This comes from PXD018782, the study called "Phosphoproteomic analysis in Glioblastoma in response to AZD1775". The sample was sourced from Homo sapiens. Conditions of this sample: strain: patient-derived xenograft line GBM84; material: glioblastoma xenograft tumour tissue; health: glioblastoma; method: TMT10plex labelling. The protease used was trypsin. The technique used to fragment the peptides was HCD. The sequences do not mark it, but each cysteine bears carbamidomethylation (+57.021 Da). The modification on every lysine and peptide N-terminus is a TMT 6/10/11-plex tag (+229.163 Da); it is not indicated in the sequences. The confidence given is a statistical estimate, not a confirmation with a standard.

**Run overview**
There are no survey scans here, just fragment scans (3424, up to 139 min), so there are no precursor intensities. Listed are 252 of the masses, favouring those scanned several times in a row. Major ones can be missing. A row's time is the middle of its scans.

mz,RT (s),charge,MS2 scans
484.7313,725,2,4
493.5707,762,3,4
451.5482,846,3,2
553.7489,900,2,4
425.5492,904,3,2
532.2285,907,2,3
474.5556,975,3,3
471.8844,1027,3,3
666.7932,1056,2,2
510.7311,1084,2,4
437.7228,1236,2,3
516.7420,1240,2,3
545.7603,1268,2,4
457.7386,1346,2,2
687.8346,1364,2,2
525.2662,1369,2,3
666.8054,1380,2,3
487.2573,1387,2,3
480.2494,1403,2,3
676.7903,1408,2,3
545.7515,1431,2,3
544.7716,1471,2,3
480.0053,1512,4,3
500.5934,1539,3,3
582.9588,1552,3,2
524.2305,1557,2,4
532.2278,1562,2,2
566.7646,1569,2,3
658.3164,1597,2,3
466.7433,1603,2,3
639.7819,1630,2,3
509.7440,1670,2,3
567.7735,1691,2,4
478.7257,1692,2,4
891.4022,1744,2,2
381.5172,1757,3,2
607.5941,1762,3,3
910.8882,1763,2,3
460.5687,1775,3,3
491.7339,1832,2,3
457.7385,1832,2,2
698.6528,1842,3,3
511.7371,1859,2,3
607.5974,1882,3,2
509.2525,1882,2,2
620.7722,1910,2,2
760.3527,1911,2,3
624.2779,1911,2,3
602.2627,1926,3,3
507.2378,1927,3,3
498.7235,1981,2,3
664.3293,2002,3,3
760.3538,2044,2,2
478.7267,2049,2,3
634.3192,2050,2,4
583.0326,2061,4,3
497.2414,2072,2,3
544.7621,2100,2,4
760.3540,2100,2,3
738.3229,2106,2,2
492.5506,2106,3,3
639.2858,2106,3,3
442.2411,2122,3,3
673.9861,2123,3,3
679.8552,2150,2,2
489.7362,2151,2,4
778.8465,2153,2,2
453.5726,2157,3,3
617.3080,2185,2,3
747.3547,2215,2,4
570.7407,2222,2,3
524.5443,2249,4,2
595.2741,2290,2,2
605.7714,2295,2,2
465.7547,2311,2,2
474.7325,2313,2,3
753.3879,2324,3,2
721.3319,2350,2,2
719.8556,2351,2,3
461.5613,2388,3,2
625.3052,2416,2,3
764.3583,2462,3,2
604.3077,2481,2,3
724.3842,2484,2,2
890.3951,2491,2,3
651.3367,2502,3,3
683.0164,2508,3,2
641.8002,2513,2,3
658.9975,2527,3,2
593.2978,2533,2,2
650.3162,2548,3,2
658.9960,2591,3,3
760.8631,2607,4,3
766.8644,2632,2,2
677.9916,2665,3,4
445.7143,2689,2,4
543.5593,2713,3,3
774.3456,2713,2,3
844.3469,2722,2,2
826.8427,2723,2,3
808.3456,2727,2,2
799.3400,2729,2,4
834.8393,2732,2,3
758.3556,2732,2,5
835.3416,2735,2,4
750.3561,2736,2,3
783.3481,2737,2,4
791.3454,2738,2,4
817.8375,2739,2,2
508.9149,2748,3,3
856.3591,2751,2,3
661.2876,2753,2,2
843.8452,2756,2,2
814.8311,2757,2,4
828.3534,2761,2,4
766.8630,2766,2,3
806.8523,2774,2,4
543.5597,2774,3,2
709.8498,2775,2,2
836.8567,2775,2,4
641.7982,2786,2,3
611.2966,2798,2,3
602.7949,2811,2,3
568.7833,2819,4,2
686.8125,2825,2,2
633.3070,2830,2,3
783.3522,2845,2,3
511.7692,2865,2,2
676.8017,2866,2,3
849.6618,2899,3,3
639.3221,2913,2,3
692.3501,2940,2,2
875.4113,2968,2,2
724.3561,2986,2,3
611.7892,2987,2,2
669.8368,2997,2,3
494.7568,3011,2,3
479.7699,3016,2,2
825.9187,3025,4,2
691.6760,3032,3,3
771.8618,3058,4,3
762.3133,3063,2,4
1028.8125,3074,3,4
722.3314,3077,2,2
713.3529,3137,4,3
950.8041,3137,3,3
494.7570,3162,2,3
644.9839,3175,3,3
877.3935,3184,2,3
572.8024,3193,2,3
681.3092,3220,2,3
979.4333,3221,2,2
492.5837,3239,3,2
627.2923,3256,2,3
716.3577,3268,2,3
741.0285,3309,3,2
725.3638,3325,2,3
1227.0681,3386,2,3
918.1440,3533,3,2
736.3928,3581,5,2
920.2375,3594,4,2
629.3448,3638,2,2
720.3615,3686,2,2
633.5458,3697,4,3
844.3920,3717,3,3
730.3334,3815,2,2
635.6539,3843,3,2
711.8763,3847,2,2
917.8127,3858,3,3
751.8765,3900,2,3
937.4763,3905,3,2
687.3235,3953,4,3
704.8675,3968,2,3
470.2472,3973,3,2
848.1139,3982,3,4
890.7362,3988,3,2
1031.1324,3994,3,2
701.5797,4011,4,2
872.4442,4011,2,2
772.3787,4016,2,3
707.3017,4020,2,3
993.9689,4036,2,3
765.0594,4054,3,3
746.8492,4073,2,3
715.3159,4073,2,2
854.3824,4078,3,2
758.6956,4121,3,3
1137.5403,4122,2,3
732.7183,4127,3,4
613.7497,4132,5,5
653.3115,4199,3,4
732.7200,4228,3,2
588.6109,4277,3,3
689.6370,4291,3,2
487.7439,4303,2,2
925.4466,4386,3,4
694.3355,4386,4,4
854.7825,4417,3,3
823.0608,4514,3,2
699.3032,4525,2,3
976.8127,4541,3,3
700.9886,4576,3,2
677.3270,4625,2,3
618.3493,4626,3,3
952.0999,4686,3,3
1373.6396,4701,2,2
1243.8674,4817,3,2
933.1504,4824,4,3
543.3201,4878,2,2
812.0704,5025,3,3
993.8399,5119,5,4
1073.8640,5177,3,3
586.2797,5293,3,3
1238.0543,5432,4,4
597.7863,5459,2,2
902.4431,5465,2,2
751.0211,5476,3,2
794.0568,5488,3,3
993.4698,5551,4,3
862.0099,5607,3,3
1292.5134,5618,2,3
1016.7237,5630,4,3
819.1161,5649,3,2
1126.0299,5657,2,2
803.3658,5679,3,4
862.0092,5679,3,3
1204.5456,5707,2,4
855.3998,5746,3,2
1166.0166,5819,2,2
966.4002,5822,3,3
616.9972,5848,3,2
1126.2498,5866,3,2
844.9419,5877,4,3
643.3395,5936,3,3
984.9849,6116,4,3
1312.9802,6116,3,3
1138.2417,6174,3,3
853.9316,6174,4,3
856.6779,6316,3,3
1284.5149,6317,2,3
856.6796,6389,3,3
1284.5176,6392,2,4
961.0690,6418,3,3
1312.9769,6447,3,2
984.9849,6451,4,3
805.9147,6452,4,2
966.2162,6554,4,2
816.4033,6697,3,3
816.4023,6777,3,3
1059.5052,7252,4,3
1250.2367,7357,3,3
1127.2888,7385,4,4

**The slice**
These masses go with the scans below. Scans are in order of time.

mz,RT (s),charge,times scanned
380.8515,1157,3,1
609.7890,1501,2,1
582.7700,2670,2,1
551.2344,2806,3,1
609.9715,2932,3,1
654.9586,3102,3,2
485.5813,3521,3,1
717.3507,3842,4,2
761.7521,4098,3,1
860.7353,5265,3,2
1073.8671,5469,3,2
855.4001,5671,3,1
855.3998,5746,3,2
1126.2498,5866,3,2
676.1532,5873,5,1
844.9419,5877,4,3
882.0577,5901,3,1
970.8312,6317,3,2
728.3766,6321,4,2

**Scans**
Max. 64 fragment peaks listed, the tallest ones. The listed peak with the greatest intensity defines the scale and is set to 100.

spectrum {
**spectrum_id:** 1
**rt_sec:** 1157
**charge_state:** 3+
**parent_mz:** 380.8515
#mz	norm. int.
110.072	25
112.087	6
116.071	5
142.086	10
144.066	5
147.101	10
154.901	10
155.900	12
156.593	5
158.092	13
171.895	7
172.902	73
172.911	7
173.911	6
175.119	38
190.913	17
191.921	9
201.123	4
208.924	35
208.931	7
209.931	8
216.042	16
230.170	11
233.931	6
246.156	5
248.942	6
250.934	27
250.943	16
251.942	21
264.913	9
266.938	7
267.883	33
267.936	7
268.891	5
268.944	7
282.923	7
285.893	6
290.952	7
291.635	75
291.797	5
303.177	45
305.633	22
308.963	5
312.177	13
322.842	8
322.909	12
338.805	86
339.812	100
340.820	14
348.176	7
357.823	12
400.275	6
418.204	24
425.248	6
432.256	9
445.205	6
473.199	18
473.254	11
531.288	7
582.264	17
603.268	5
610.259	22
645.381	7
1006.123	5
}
Labelled peaks: 110.072 [imm H]; 112.087 [imm R-NH3]; 158.092 [y1-NH3]; 175.119 [y1]; 216.042 [imm Y(ph)]; 230.170 [whole tag]; 246.156 [y2]; 303.177 [y3]; 305.633 [b2 2+]; 418.204 [y4]; 445.205 [a1]; 473.199 [b1]; 531.288 [y5]; 582.264 [a2]; 610.259 [b2]
Interpretation: Y[Phospho]HIDGAR (prob. 0.99)

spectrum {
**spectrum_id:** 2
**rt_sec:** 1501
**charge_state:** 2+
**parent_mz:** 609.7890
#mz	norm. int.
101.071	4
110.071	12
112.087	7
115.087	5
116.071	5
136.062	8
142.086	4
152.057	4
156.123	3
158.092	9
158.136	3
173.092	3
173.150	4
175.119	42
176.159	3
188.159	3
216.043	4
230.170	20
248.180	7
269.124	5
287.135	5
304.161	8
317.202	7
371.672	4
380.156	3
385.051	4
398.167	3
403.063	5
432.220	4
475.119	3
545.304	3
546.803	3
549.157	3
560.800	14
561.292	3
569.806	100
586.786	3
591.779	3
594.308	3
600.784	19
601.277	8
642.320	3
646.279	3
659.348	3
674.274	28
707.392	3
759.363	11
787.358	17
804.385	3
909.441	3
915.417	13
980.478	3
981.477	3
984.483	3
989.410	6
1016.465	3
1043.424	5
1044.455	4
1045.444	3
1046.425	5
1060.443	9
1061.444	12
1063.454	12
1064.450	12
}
Labelled peaks: 101.071 [imm Q]; 112.087 [imm R-NH3]; 158.092 [y1-NH3]; 175.119 [y1]; 216.043 [imm Y(ph)]; 230.170 [whole tag]; 287.135 [y2-NH3]; 304.161 [y2]; 317.202 [b1]; 432.220 [y3]; 545.304 [y4]; 560.800 [precursor-H3PO4 2+]; 600.784 [precursor-H2O 2+]; 601.277 [precursor-NH3 2+]; 642.320 [y5-NH3]; 646.279 [a3]; 659.348 [y5]; 674.274 [b3]; 759.363 [a4]; 787.358 [b4]; 915.417 [b5]; 1016.465 [a6]; 1044.455 [b6]
Interpretation: SY[Phospho]NLQER (prob. 0.99)

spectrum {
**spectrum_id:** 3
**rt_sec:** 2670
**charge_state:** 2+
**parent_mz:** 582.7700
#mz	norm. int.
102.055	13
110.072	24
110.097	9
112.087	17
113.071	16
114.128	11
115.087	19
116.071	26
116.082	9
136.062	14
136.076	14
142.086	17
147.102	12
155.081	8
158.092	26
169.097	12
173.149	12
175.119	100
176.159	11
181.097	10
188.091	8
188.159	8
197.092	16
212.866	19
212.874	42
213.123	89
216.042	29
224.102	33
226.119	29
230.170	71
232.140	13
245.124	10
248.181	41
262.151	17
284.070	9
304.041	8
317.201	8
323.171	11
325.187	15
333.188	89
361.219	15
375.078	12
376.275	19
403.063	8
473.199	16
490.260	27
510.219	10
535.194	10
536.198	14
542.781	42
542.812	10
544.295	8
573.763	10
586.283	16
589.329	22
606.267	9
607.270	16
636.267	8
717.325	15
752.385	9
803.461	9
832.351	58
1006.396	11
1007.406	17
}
Labelled peaks: 112.087 [imm R-NH3]; 136.076 [imm Y]; 158.092 [y1-NH3]; 175.119 [y1]; 216.042 [imm Y(ph)]; 230.170 [whole tag]; 232.140 [y2]; 333.188 [y3]; 473.199 [b1]; 573.763 [precursor-H2O 2+]; 586.283 [b2]; 717.325 [b3]; 832.351 [b4]
Interpretation: Y[Phospho]LMDTGR (prob. 0.98)

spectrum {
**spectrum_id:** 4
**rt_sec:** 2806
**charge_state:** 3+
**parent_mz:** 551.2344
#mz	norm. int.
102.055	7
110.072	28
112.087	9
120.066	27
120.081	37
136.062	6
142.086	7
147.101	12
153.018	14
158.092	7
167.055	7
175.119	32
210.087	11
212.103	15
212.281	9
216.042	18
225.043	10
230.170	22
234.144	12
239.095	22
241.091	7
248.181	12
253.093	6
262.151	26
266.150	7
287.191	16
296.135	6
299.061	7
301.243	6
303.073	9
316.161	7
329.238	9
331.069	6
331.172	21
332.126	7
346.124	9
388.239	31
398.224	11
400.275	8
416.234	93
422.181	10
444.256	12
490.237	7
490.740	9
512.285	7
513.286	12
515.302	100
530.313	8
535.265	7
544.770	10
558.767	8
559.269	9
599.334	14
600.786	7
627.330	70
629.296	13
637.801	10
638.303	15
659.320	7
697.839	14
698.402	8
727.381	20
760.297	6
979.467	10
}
Labelled peaks: none made
Interpretation: not identified

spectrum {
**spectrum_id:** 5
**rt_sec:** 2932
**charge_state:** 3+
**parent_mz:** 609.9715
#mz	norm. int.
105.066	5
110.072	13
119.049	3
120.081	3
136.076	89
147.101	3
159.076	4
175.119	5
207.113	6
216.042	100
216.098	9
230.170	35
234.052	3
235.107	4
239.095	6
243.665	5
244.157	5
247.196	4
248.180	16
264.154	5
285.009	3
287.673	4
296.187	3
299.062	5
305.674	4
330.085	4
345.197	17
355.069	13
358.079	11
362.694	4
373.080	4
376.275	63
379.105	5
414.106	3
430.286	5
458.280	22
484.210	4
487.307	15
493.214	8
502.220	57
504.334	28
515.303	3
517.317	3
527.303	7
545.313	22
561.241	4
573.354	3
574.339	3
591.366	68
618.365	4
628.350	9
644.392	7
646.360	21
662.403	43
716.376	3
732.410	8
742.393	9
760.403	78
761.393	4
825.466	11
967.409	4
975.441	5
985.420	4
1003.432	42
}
Labelled peaks: 136.076 [imm Y]; 159.076 [internal AS]; 207.113 [internal YA-CO]; 216.042 [imm Y(ph)]; 216.098 [internal TN]; 230.170 [whole tag]; 235.107 [internal YA]; 244.157 [y2-NH3 2+]; 287.673 [y3-NH3 2+]; 296.187 [y3 2+]; 330.085 [internal NY[Phospho]-CO]; 345.197 [b1]; 358.079 [internal NY[Phospho]]; 376.275 [y1]; 430.286 [a2]; 458.280 [b2]; 487.307 [y2-NH3]; 504.334 [y2]; 517.317 [a3]; 527.303 [b3-H2O]; 545.313 [b3]; 573.354 [y3-H2O]; 574.339 [y3-NH3]; 591.366 [y3]; 618.365 [a4]; 628.350 [b4-H2O]; 644.392 [y4-H2O]; 646.360 [b4]; 662.403 [y4]; 732.410 [a5]; 742.393 [b5-H2O]; 760.403 [b5]; 825.466 [y5]; 975.441 [a6]; 985.420 [b6-H2O]; 1003.432 [b6]
Interpretation: DISTNY[Phospho]YASQK (prob. 0.99)

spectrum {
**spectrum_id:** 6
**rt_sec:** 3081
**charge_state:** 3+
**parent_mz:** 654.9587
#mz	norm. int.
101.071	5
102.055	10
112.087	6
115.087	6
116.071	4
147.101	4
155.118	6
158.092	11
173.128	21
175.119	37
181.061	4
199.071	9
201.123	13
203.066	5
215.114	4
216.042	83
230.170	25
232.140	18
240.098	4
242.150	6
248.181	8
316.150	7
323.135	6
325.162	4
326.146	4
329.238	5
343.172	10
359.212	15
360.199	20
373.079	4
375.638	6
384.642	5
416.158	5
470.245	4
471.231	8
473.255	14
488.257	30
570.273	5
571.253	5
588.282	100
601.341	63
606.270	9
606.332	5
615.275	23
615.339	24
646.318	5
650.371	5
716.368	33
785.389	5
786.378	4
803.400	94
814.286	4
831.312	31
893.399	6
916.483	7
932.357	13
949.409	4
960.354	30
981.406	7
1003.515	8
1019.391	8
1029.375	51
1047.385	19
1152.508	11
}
Labelled peaks: 101.071 [imm Q]; 102.055 [imm E]; 112.087 [imm R-NH3]; 158.092 [y1-NH3]; 173.128 [internal SI-CO]; 175.119 [y1]; 201.123 [internal SI]; 203.066 [internal SD]; 215.114 [y2-NH3]; 216.042 [imm Y(ph)]; 230.170 [whole tag]; 232.140 [y2]; 242.150 [internal LQ]; 316.150 [internal ISD]; 343.172 [y3-NH3]; 359.212 [b1]; 360.199 [y3]; 373.079 [internal Y[Phospho]E]; 470.245 [y4-H2O]; 471.231 [y4-NH3]; 473.255 [b2]; 488.257 [y4]; 570.273 [b3-H2O]; 571.253 [b3-NH3]; 588.282 [b3]; 601.341 [y5]; 716.368 [y6]; 785.389 [y7-H2O]; 786.378 [y7-NH3]; 803.400 [y7]; 814.286 [b4-NH3]; 831.312 [b4]; 916.483 [y8]; 932.357 [a5]; 960.354 [b5]; 1003.515 [y9]; 1019.391 [a6]; 1029.375 [b6-H2O]; 1047.385 [b6]
Interpretation: ENDY[Phospho]ESISDLQQGR (prob. 0.99)

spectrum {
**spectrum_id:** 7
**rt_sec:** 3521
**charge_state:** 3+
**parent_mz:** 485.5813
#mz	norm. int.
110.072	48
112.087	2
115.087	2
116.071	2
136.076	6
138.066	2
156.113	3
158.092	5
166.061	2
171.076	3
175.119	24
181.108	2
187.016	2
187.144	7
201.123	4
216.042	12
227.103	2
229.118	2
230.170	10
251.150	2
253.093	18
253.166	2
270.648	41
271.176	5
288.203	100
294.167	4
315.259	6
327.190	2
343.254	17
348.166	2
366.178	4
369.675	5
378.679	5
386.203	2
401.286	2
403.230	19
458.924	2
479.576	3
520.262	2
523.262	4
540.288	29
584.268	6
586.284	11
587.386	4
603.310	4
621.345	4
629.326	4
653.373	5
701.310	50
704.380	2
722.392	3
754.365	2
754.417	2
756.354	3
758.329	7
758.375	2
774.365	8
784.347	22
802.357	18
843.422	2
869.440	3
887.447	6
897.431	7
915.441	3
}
Labelled peaks: 110.072 [imm H]; 112.087 [imm R-NH3]; 136.076 [imm Y]; 158.092 [y1-NH3]; 175.119 [y1]; 201.123 [internal DI-CO]; 216.042 [imm Y(ph)]; 229.118 [internal DI]; 230.170 [whole tag]; 251.150 [internal IH]; 253.093 [internal HD]; 270.648 [y4 2+]; 271.176 [y2-NH3]; 288.203 [y2]; 315.259 [a1]; 327.190 [y5 2+]; 343.254 [b1]; 366.178 [internal IHD]; 386.203 [y3-NH3]; 403.230 [y3]; 479.576 [precursor-H2O 3+]; 523.262 [y4-NH3]; 540.288 [y4]; 584.268 [b7 2+]; 586.284 [b2]; 653.373 [y5]; 701.310 [b3]; 754.417 [y6]; 774.365 [a4]; 784.347 [b4-H2O]; 802.357 [b4]; 869.440 [y7]; 887.447 [a5]; 897.431 [b5-H2O]; 915.441 [b5]
Interpretation: IY[Phospho]DTIHDIR (prob. 0.99)

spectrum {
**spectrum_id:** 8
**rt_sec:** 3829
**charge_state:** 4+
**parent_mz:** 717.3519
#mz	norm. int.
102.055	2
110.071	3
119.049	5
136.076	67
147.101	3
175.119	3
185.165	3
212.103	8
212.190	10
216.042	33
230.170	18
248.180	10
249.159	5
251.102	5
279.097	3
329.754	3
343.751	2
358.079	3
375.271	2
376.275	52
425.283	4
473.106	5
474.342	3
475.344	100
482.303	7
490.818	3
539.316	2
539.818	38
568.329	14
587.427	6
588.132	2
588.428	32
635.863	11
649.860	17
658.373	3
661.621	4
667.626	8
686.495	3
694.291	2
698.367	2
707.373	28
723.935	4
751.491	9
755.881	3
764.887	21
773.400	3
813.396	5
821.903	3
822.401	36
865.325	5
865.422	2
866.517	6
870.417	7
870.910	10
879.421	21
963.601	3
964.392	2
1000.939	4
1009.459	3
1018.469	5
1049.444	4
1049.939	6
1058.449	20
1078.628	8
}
Labelled peaks: 136.076 [imm Y]; 216.042 [imm Y(ph)]; 230.170 [whole tag]; 251.102 [internal YD-CO]; 279.097 [internal YD]; 343.751 [b2 2+]; 358.079 [internal NY[Phospho]]; 376.275 [y1]; 425.283 [b3 2+]; 473.106 [internal DNY[Phospho]]; 475.344 [y2]; 482.303 [b4 2+]; 539.818 [b5 2+]; 568.329 [b6 2+]; 587.427 [b1]; 588.132 [internal DDNY[Phospho]]; 588.428 [y3]; 649.860 [b7 2+]; 686.495 [b2]; 698.367 [b8-H2O 2+]; 707.373 [b8 2+]; 751.491 [y4]; 755.881 [b9-H2O 2+]; 764.887 [b9 2+]; 813.396 [b10-H2O 2+]; 822.401 [b10 2+]; 866.517 [y5]; 870.417 [b11-H2O 2+]; 870.910 [b11-NH3 2+]; 879.421 [b11 2+]; 963.601 [b4]; 1000.939 [b12 2+]; 1049.444 [b13-H2O 2+]; 1049.939 [b13-NH3 2+]; 1058.449 [b13 2+]; 1078.628 [b5]
Interpretation: KVYNDGYDDDNY[Phospho]DYIVK (prob. 0.99)

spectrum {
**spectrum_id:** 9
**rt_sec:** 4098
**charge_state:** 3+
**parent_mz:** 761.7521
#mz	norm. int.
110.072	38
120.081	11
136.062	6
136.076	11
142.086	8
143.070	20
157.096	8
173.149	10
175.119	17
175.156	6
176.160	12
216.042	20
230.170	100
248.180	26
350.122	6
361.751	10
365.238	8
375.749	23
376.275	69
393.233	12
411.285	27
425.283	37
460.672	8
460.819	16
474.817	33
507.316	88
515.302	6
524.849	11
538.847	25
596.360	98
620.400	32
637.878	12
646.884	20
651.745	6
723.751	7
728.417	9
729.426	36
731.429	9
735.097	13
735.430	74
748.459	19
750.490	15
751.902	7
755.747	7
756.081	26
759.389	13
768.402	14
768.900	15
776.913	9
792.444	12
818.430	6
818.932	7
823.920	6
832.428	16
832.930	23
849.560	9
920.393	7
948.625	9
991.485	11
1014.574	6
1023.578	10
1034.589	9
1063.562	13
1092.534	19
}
Labelled peaks: 136.076 [imm Y]; 216.042 [imm Y(ph)]; 230.170 [whole tag]; 365.238 [a1]; 375.749 [b2 2+]; 376.275 [y1]; 393.233 [b1]; 425.283 [b3 2+]; 474.817 [b4 2+]; 507.316 [y2]; 538.847 [b5 2+]; 596.360 [b6 2+]; 620.400 [y3]; 637.878 [b7-H2O 2+]; 646.884 [b7 2+]; 731.429 [y4-NH3]; 748.459 [y4]; 750.490 [b2]; 755.747 [precursor-H2O 3+]; 756.081 [precursor-NH3 3+]; 759.389 [b8-H2O 2+]; 768.402 [b8 2+]; 768.900 [b8 2+ isotope]; 823.920 [b9-NH3 2+]; 832.428 [b9 2+]; 832.930 [b9 2+ isotope]; 849.560 [b3]; 948.625 [b4]; 991.485 [y5]; 1092.534 [y6]
Interpretation: YKVVQDTY[Phospho]QIMK (prob. 0.99)

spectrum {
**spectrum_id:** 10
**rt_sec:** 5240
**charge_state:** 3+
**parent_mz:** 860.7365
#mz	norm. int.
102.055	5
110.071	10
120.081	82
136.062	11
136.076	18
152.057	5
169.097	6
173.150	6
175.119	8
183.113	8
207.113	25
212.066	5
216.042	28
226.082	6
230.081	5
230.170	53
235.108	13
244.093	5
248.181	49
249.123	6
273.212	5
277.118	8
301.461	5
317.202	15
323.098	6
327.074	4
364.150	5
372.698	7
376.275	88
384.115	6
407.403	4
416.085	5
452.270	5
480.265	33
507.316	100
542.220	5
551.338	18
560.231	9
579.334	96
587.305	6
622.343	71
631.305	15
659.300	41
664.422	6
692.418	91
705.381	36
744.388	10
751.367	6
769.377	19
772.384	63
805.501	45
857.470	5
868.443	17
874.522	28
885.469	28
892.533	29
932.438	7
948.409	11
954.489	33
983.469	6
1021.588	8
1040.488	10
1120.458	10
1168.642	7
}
Labelled peaks: 102.055 [imm E]; 120.081 [imm F]; 136.076 [imm Y]; 207.113 [internal SF-CO]; 216.042 [imm Y(ph)]; 226.082 [internal EN-H2O]; 230.170 [whole tag]; 235.108 [internal SF]; 244.093 [internal EN]; 249.123 [internal FE-CO]; 277.118 [internal FE]; 317.202 [b1]; 364.150 [internal SFE]; 376.275 [y1]; 416.085 [internal GDY[Phospho]]; 452.270 [a2]; 480.265 [b2]; 507.316 [y2]; 551.338 [a3]; 579.334 [b3]; 622.343 [y3]; 664.422 [a4]; 692.418 [b4]; 705.381 [y4-CH4SO]; 751.367 [y4-H2O]; 769.377 [y4]; 805.501 [b5]; 874.522 [b6-H2O]; 892.533 [b6]; 948.409 [y5-CH4SO]; 1021.588 [b7-H2O]; 1120.458 [y7-CH4SO]; 1168.642 [b8]
Interpretation: SYVILSFENNGDY[Phospho]M[Oxidation]DMK (prob. 0.98)

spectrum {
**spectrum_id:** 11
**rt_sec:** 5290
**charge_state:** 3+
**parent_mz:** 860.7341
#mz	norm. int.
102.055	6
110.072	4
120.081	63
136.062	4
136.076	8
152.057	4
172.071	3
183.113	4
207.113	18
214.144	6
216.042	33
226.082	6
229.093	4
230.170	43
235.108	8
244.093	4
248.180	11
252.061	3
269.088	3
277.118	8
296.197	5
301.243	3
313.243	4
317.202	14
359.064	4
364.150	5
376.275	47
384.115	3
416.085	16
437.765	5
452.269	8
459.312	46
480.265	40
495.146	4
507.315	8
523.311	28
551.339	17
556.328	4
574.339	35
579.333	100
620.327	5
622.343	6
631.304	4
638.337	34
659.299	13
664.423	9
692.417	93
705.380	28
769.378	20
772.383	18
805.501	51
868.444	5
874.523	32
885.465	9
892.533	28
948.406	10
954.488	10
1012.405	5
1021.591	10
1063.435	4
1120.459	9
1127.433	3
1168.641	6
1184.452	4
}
The same precursor as scan 10. A modification may sit on another residue here, which would move the fragments between the two sites. The peaks in common include scan 10's b2, b3, b4, b5, b6, b8, y1 and y4.
Labelled peaks: 102.055 [imm E]; 120.081 [imm F]; 136.076 [imm Y]; 172.071 [internal NG]; 207.113 [internal SF-CO]; 216.042 [imm Y(ph)]; 226.082 [internal EN-H2O]; 229.093 [internal NN]; 230.170 [whole tag]; 235.108 [internal SF]; 244.093 [internal EN]; 277.118 [internal FE]; 317.202 [b1]; 359.064 [internal DY[Phospho]]; 364.150 [internal SFE]; 376.275 [y1]; 416.085 [internal GDY[Phospho]]; 452.269 [a2]; 459.312 [y2-CH4SO]; 480.265 [b2]; 523.311 [y2]; 551.339 [a3]; 574.339 [y3-CH4SO]; 579.333 [b3]; 620.327 [y3-H2O]; 638.337 [y3]; 664.423 [a4]; 692.417 [b4]; 705.380 [y4-CH4SO]; 769.378 [y4]; 805.501 [b5]; 874.523 [b6-H2O]; 892.533 [b6]; 948.406 [y5-CH4SO]; 1012.405 [y5]; 1021.591 [b7-H2O]; 1063.435 [y6-CH4SO]; 1120.459 [y7-CH4SO]; 1127.433 [y6]; 1168.641 [b8]; 1184.452 [y7]
Interpretation: SYVILSFENNGDY[Phospho]MDM[Oxidation]K (prob. 0.98)

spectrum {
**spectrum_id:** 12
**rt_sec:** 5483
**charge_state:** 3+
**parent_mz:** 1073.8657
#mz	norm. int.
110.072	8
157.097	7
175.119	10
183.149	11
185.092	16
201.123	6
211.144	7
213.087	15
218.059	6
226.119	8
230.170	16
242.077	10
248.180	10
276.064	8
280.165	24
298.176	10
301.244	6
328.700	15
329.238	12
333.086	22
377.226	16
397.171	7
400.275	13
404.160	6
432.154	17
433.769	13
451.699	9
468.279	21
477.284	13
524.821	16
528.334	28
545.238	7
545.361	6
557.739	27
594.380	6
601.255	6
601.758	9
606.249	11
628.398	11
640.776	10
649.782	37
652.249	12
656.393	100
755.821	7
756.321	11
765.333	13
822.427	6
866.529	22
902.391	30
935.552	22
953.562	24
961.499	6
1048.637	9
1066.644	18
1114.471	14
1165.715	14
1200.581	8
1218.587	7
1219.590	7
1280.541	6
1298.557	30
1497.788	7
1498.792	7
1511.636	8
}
Labelled peaks: 110.072 [imm H]; 157.097 [internal VG]; 175.119 [y1]; 183.149 [internal PL-CO]; 185.092 [internal PS]; 201.123 [internal LS]; 211.144 [internal PL]; 213.087 [internal PD]; 218.059 [internal GC]; 226.119 [internal QP]; 230.170 [whole tag]; 280.165 [internal PLS-H2O]; 298.176 [internal PLS]; 301.244 [a1]; 329.238 [b1]; 397.171 [internal PDPS]; 400.275 [b2]; 451.699 [y6 2+]; 528.334 [b3]; 557.739 [y8 2+]; 601.255 [y9 2+]; 628.398 [a4]; 640.776 [y10-H2O 2+]; 649.782 [y10 2+]; 652.249 [y4]; 656.393 [b4]; 755.821 [y12 2+]; 756.321 [y12 2+ isotope]; 765.333 [y5]; 866.529 [b6]; 902.391 [y6]; 935.552 [b7-H2O]; 953.562 [b7]; 1048.637 [b8-H2O]; 1066.644 [b8]; 1114.471 [y8]; 1165.715 [b9]; 1280.541 [y10-H2O]; 1298.557 [y10]
Interpretation: VAQQPLSLVGCEVVPDPSPDHLY[Phospho]SFR (prob. 0.99)

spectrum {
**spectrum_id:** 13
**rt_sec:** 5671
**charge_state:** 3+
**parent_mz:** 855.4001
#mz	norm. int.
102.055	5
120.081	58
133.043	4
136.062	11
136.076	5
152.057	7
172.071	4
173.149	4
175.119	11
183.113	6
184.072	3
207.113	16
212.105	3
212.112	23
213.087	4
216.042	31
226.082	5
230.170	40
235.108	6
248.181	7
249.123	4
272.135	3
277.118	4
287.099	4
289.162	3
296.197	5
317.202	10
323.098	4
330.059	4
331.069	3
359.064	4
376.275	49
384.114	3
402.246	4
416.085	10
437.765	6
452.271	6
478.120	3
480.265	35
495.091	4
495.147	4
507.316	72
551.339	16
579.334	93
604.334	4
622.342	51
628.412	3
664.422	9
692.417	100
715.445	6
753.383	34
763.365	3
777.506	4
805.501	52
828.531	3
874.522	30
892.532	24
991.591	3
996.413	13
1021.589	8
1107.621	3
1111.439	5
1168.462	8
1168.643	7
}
Against scan 11, this peptide measures about 16.00 Da lighter. Shared peaks include scan 11's b1, b2, b3, b4, b5, b6, b8 and y1. Moved by the same mass: scan 11's y2 to 507.316, y3 to 622.342, y4 to 753.383, y5 to 996.413, y6 to 1111.439.
Labelled peaks: 102.055 [imm E]; 120.081 [imm F]; 136.076 [imm Y]; 172.071 [internal NG]; 207.113 [internal SF-CO]; 216.042 [imm Y(ph)]; 230.170 [whole tag]; 235.108 [internal SF]; 249.123 [internal FE-CO]; 277.118 [internal FE]; 287.099 [internal NGD]; 317.202 [b1]; 331.069 [internal DY[Phospho]-CO]; 359.064 [internal DY[Phospho]]; 376.275 [y1]; 416.085 [internal GDY[Phospho]]; 452.271 [a2]; 480.265 [b2]; 507.316 [y2]; 551.339 [a3]; 579.334 [b3]; 604.334 [y3-H2O]; 622.342 [y3]; 664.422 [a4]; 692.417 [b4]; 753.383 [y4]; 777.506 [a5]; 805.501 [b5]; 874.522 [b6-H2O]; 892.532 [b6]; 996.413 [y5]; 1021.589 [b7-H2O]; 1111.439 [y6]; 1168.462 [y7]; 1168.643 [b8]
Interpretation: SYVILSFENNGDY[Phospho]MDMK (prob. 0.99)

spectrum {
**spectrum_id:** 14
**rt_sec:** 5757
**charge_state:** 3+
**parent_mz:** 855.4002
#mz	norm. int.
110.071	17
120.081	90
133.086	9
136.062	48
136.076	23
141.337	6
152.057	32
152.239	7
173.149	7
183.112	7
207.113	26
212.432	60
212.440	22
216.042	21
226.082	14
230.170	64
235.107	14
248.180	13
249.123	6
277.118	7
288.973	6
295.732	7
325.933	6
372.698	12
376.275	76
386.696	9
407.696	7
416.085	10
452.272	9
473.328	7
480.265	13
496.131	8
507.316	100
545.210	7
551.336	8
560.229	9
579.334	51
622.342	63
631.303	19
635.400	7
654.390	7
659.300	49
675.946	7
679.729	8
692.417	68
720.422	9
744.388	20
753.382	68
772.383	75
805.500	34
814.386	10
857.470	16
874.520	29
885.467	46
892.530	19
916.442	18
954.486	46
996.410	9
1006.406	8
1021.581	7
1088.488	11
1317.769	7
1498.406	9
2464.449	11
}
The same precursor as scan 13. The peaks in common include that scan's b4, b5, b6, y1, y2, y3, y4 and y5.
Labelled peaks: 120.081 [imm F]; 136.076 [imm Y]; 207.113 [internal SF-CO]; 216.042 [imm Y(ph)]; 230.170 [whole tag]; 235.107 [internal SF]; 249.123 [internal FE-CO]; 277.118 [internal FE]; 376.275 [y1]; 416.085 [internal GDY[Phospho]]; 452.272 [a2]; 480.265 [b2]; 507.316 [y2]; 551.336 [a3]; 579.334 [b3]; 622.342 [y3]; 692.417 [b4]; 753.382 [y4]; 805.500 [b5]; 874.520 [b6-H2O]; 892.530 [b6]; 996.410 [y5]; 1021.581 [b7-H2O]
Interpretation: SYVILSFENNGDY[Phospho]MDMK (prob. 0.50); alternatively SY[Phospho]VILSFENNGDYMDMK (prob. 0.25); alternatively SYVILS[Phospho]FENNGDYMDMK (prob. 0.25)
Too few site-determining ions to place the modification firmly.

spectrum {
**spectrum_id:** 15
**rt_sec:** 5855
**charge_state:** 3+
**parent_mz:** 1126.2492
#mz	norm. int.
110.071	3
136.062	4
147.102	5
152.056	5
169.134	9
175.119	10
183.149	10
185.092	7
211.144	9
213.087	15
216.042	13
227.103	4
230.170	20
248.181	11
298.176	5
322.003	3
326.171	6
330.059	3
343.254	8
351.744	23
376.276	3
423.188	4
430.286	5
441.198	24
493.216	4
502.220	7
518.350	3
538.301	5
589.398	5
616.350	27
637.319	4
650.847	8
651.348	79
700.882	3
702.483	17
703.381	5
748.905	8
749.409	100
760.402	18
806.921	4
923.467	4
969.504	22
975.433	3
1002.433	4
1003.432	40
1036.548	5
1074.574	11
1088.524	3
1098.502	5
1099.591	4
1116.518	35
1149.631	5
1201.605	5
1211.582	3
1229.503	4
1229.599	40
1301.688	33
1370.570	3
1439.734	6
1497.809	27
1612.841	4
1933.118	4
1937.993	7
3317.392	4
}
Labelled peaks: 175.119 [y1]; 183.149 [internal IP-CO]; 185.092 [internal PD-CO]; 211.144 [internal IP]; 213.087 [internal PD]; 216.042 [imm Y(ph)]; 227.103 [internal PE]; 230.170 [whole tag]; 326.171 [internal LPD]; 343.254 [b1]; 351.744 [y4 2+]; 430.286 [b2]; 441.198 [internal PDID]; 538.301 [y7 2+]; 589.398 [y3]; 616.350 [b4]; 637.319 [internal PDIDPV]; 651.348 [y9 2+]; 700.882 [y10 2+]; 702.483 [y4]; 703.381 [b5]; 749.409 [y11 2+]; 760.402 [b6]; 806.921 [y12 2+]; 969.504 [y15 2+]; 975.433 [a7]; 1003.432 [b7]; 1074.574 [y17 2+]; 1088.524 [a8]; 1098.502 [b8-H2O]; 1116.518 [b8]; 1201.605 [a9]; 1211.582 [b9-H2O]; 1229.599 [b9]; 1301.688 [y9]; 1439.734 [b11]; 1497.809 [y11]; 1612.841 [y12]; 1937.993 [y15]
Interpretation: LSADSGY[Phospho]IIPLPDIDPVPEEEDLGKR (prob. 0.99)

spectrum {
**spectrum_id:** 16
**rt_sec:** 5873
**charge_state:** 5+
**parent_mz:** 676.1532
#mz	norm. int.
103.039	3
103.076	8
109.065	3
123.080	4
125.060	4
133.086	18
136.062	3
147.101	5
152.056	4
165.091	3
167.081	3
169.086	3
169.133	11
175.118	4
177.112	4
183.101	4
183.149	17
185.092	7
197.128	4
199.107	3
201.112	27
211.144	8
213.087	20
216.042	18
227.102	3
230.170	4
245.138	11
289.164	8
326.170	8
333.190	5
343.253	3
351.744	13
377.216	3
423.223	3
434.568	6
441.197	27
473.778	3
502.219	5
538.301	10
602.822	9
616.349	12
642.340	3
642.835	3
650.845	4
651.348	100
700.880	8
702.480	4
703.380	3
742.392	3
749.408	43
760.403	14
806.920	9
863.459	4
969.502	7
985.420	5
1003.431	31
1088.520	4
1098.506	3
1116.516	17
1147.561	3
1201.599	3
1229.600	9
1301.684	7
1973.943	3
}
Same neutral mass as scan 15, at another charge and at about the same time. Recurring here: scan 15's y4 2+, y7 2+, y9, y9 2+, y10 2+, y11 2+, y12 2+ and y15 2+.
Labelled peaks: 169.133 [internal PV-CO]; 175.118 [y1]; 183.149 [internal IP-CO]; 185.092 [internal PD-CO]; 197.128 [internal PV]; 199.107 [internal PE-CO]; 211.144 [internal IP]; 213.087 [internal PD]; 216.042 [imm Y(ph)]; 227.102 [internal PE]; 230.170 [whole tag]; 326.170 [internal LPD]; 343.253 [b1]; 351.744 [y4 2+]; 423.223 [internal PLPD]; 434.568 [y9 3+]; 441.197 [internal PDID]; 473.778 [y6 2+]; 538.301 [y7 2+]; 602.822 [y8 2+]; 616.349 [b4]; 642.340 [y9-H2O 2+]; 642.835 [y9-NH3 2+]; 651.348 [y9 2+]; 700.880 [y10 2+]; 702.480 [y4]; 703.380 [b5]; 742.392 [b6-H2O]; 749.408 [y11 2+]; 760.403 [b6]; 806.920 [y12 2+]; 863.459 [y13 2+]; 969.502 [y15 2+]; 985.420 [b7-H2O]; 1003.431 [b7]; 1088.520 [a8]; 1098.506 [b8-H2O]; 1116.516 [b8]; 1201.599 [a9]; 1229.600 [b9]; 1301.684 [y9]
Interpretation: LSADSGY[Phospho]IIPLPDIDPVPEEEDLGKR (prob. 0.99)

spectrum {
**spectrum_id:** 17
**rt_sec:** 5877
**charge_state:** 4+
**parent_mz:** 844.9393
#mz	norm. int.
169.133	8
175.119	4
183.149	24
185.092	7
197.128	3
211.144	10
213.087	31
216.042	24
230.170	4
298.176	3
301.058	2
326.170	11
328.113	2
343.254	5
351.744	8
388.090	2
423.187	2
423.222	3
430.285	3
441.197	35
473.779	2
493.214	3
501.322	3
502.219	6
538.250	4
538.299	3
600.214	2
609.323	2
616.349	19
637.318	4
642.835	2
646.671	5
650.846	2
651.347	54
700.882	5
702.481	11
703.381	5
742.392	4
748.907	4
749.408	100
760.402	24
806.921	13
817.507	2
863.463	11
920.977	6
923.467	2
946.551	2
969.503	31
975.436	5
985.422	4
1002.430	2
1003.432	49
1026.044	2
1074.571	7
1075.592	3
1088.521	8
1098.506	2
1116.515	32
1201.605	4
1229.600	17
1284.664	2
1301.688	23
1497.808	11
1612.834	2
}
The same neutral mass as scan 16, at another charge and at about the same time. Recurring here: scan 16's y7 2+, y9, y9 2+, y10 2+, y11 2+, y12 2+, y13 2+ and y15 2+.
Labelled peaks: 169.133 [internal PV-CO]; 175.119 [y1]; 183.149 [internal IP-CO]; 185.092 [internal PD-CO]; 197.128 [internal PV]; 211.144 [internal IP]; 213.087 [internal PD]; 216.042 [imm Y(ph)]; 230.170 [whole tag]; 301.058 [internal GY[Phospho]]; 326.170 [internal LPD]; 343.254 [b1]; 351.744 [y4 2+]; 388.090 [internal SGY[Phospho]]; 423.222 [internal PLPD]; 430.285 [b2]; 441.197 [internal PDID]; 473.779 [y6 2+]; 501.322 [b3]; 538.250 [internal PDIDP]; 538.299 [y7 2+]; 600.214 [internal PEEED]; 616.349 [b4]; 637.318 [internal PDIDPV]; 642.835 [y9-NH3 2+]; 646.671 [y15 3+]; 651.347 [y9 2+]; 700.882 [y10 2+]; 702.481 [y4]; 703.381 [b5]; 742.392 [b6-H2O]; 749.408 [y11 2+]; 760.402 [b6]; 806.921 [y12 2+]; 817.507 [y5]; 863.463 [y13 2+]; 920.977 [y14 2+]; 946.551 [y6]; 969.503 [y15 2+]; 975.436 [a7]; 985.422 [b7-H2O]; 1003.432 [b7]; 1026.044 [y16 2+]; 1074.571 [y17 2+]; 1075.592 [y7]; 1088.521 [a8]; 1098.506 [b8-H2O]; 1116.515 [b8]; 1201.605 [a9]; 1229.600 [b9]; 1284.664 [y9-NH3]; 1301.688 [y9]; 1497.808 [y11]; 1612.834 [y12]
Interpretation: LSADSGY[Phospho]IIPLPDIDPVPEEEDLGKR (prob. 0.99)

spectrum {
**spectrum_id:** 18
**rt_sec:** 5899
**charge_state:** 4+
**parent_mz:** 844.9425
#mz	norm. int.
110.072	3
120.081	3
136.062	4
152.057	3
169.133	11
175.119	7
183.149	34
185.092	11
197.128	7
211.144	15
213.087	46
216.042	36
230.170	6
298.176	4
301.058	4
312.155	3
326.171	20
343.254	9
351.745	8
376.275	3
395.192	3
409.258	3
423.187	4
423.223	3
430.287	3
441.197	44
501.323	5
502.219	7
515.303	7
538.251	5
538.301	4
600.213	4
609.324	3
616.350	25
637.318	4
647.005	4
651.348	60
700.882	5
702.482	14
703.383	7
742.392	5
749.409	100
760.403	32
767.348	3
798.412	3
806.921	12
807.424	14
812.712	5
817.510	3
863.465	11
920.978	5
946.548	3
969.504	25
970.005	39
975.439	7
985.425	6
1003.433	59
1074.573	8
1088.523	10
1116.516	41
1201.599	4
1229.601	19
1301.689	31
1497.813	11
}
Same neutral mass as scan 16, at another charge and at about the same time. Recurring here: that scan's y7 2+, y9, y9 2+, y10 2+, y11 2+, y12 2+, y13 2+ and y15 2+.
Labelled peaks: 169.133 [internal PV-CO]; 175.119 [y1]; 183.149 [internal IP-CO]; 185.092 [internal PD-CO]; 197.128 [internal PV]; 211.144 [internal IP]; 213.087 [internal PD]; 216.042 [imm Y(ph)]; 230.170 [whole tag]; 301.058 [internal GY[Phospho]]; 312.155 [internal DPV]; 326.171 [internal LPD]; 343.254 [b1]; 351.745 [y4 2+]; 409.258 [y5 2+]; 423.223 [internal PLPD]; 430.287 [b2]; 441.197 [internal PDID]; 501.323 [b3]; 538.251 [internal PDIDP]; 538.301 [y7 2+]; 600.213 [internal PEEED]; 616.350 [b4]; 637.318 [internal PDIDPV]; 651.348 [y9 2+]; 700.882 [y10 2+]; 702.482 [y4]; 703.383 [b5]; 742.392 [b6-H2O]; 749.409 [y11 2+]; 760.403 [b6]; 798.412 [y12-NH3 2+]; 806.921 [y12 2+]; 807.424 [y12 2+ isotope]; 817.510 [y5]; 863.465 [y13 2+]; 920.978 [y14 2+]; 946.548 [y6]; 969.504 [y15 2+]; 970.005 [y15 2+ isotope]; 975.439 [a7]; 985.425 [b7-H2O]; 1003.433 [b7]; 1074.573 [y17 2+]; 1088.523 [a8]; 1116.516 [b8]; 1201.599 [a9]; 1229.601 [b9]; 1301.689 [y9]; 1497.813 [y11]
Interpretation: LSADSGY[Phospho]IIPLPDIDPVPEEEDLGKR (prob. 0.99)

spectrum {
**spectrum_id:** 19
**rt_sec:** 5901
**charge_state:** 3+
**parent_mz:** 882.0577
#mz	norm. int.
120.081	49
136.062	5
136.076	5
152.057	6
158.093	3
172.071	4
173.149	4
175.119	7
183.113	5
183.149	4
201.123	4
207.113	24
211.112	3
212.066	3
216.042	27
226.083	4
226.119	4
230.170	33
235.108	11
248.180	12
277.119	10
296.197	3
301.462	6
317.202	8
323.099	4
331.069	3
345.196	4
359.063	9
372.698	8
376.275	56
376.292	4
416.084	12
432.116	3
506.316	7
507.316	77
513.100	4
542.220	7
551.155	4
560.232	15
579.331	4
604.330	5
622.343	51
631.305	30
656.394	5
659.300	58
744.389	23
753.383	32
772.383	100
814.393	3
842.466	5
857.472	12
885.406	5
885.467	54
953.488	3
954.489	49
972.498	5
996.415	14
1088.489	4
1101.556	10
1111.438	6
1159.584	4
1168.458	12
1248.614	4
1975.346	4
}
Compared with scan 13, the neutral mass is about 79.97 Da heavier. Recurring here: scan 13's b1, y1, y2, y3, y4, y5, y6 and y7. Shifted by that mass: scan 13's b2 to 560.232, b3 to 659.300, b4 to 772.383, b5 to 885.467, b6 to 972.498.
Labelled peaks: 120.081 [imm F]; 136.076 [imm Y]; 172.071 [internal NG]; 183.113 [internal LS-H2O]; 201.123 [internal LS]; 207.113 [internal SF-CO]; 216.042 [imm Y(ph)]; 230.170 [whole tag]; 235.108 [internal SF]; 277.119 [internal FE]; 317.202 [b1]; 331.069 [internal DY[Phospho]-CO]; 359.063 [internal DY[Phospho]]; 376.275 [y1]; 416.084 [internal GDY[Phospho]]; 507.316 [y2]; 542.220 [b2-H2O]; 560.232 [b2]; 604.330 [y3-H2O]; 622.343 [y3]; 631.305 [a3]; 659.300 [b3]; 744.389 [a4]; 753.383 [y4]; 772.383 [b4]; 857.472 [a5]; 885.467 [b5]; 954.489 [b6-H2O]; 972.498 [b6]; 996.415 [y5]; 1101.556 [b7-H2O]; 1111.438 [y6]; 1168.458 [y7]; 1248.614 [b8]
Interpretation: SY[Phospho]VILSFENNGDY[Phospho]MDMK (prob. 0.99)

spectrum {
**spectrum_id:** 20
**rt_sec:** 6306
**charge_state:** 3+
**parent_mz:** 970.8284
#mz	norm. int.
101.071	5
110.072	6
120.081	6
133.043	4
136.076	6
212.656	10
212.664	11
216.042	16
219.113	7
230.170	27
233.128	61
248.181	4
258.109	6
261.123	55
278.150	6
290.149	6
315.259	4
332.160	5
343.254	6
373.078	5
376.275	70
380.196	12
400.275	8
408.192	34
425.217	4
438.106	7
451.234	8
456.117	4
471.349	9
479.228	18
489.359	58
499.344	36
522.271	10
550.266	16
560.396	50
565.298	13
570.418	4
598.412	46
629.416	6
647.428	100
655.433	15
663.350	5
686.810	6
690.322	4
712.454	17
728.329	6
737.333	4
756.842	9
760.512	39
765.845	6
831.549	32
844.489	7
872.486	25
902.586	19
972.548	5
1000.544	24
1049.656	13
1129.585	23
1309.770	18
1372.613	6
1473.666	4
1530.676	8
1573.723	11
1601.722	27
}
Labelled peaks: 101.071 [imm Q]; 120.081 [imm F]; 133.043 [imm C(cam)]; 136.076 [imm Y]; 216.042 [imm Y(ph)]; 219.113 [internal FA]; 230.170 [whole tag]; 233.128 [internal PY-CO]; 258.109 [internal QE]; 261.123 [internal PY]; 290.149 [internal FAA]; 315.259 [a1]; 332.160 [internal APY]; 343.254 [b1]; 373.078 [internal EY[Phospho]]; 376.275 [y1]; 400.275 [b2]; 408.192 [internal PYF]; 471.349 [a3]; 479.228 [internal APYF]; 489.359 [y2]; 499.344 [b3]; 550.266 [internal PYFAA]; 560.396 [y3]; 570.418 [a4]; 598.412 [b4]; 629.416 [y4-H2O]; 647.428 [y4]; 655.433 [b5]; 663.350 [internal PYFAAI]; 712.454 [b6]; 760.512 [y5]; 831.549 [y6]; 844.489 [a7]; 872.486 [b7]; 902.586 [y7]; 972.548 [a8]; 1000.544 [b8]; 1049.656 [y8]; 1129.585 [b9]; 1309.770 [y10]; 1372.613 [b10]; 1473.666 [b11]; 1530.676 [b12]; 1573.723 [a13]; 1601.722 [b13]
Interpretation: IGVVGGCQEY[Phospho]TGAPYFAAISALK (prob. 0.90)

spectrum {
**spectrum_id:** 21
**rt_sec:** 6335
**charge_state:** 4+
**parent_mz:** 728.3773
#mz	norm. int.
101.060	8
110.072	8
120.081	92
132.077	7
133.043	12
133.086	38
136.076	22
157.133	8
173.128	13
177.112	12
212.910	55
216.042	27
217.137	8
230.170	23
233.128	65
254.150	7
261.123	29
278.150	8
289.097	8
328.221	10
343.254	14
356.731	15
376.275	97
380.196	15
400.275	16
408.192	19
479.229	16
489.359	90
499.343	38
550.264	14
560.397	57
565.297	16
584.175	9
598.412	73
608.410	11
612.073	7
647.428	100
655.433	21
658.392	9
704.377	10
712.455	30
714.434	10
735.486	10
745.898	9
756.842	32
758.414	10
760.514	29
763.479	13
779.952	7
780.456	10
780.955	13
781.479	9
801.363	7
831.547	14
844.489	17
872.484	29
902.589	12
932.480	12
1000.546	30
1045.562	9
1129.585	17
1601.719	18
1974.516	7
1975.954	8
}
The same neutral mass as scan 20, in a different charge state and at about the same time. Recurring here: that scan's b13, y1, y2, y3, y4, y5, y6 and y7.
Labelled peaks: 120.081 [imm F]; 133.043 [imm C(cam)]; 136.076 [imm Y]; 216.042 [imm Y(ph)]; 230.170 [whole tag]; 233.128 [internal PY-CO]; 261.123 [internal PY]; 289.097 [internal CQ]; 343.254 [b1]; 376.275 [y1]; 400.275 [b2]; 408.192 [internal PYF]; 479.229 [internal APYF]; 489.359 [y2]; 499.343 [b3]; 550.264 [internal PYFAA]; 560.397 [y3]; 598.412 [b4]; 647.428 [y4]; 655.433 [b5]; 712.455 [b6]; 760.514 [y5]; 831.547 [y6]; 844.489 [a7]; 872.484 [b7]; 902.589 [y7]; 1000.546 [b8]; 1129.585 [b9]; 1601.719 [b13]
Interpretation: IGVVGGCQEY[Phospho]TGAPYFAAISALK (prob. 0.90); alternatively IGVVGGCQEYT[Phospho]GAPYFAAISALK (prob. 0.05)
Too few site-determining ions to place the modification firmly.

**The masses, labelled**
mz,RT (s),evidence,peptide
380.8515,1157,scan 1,Y[Phospho]HIDGAR
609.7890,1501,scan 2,SY[Phospho]NLQER
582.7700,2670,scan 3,Y[Phospho]LMDTGR
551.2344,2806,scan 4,unknown
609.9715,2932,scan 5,DISTNY[Phospho]YASQK
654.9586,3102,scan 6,ENDY[Phospho]ESISDLQQGR
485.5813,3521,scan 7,IY[Phospho]DTIHDIR
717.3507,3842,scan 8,KVYNDGYDDDNY[Phospho]DYIVK
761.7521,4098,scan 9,YKVVQDTY[Phospho]QIMK
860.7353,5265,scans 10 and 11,SYVILSFENNGDY[Phospho]MDM[Oxidation]K
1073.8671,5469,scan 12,VAQQPLSLVGCEVVPDPSPDHLY[Phospho]SFR
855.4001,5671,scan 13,SYVILSFENNGDY[Phospho]MDMK
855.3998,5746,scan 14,SYVILSFENNGDY[Phospho]MDMK (site uncertain)
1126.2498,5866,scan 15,LSADSGY[Phospho]IIPLPDIDPVPEEEDLGKR
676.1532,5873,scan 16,LSADSGY[Phospho]IIPLPDIDPVPEEEDLGKR
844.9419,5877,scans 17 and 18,LSADSGY[Phospho]IIPLPDIDPVPEEEDLGKR
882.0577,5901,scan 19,SY[Phospho]VILSFENNGDY[Phospho]MDMK
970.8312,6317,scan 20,IGVVGGCQEY[Phospho]TGAPYFAAISALK
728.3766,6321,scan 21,IGVVGGCQEY[Phospho]TGAPYFAAISALK (site uncertain)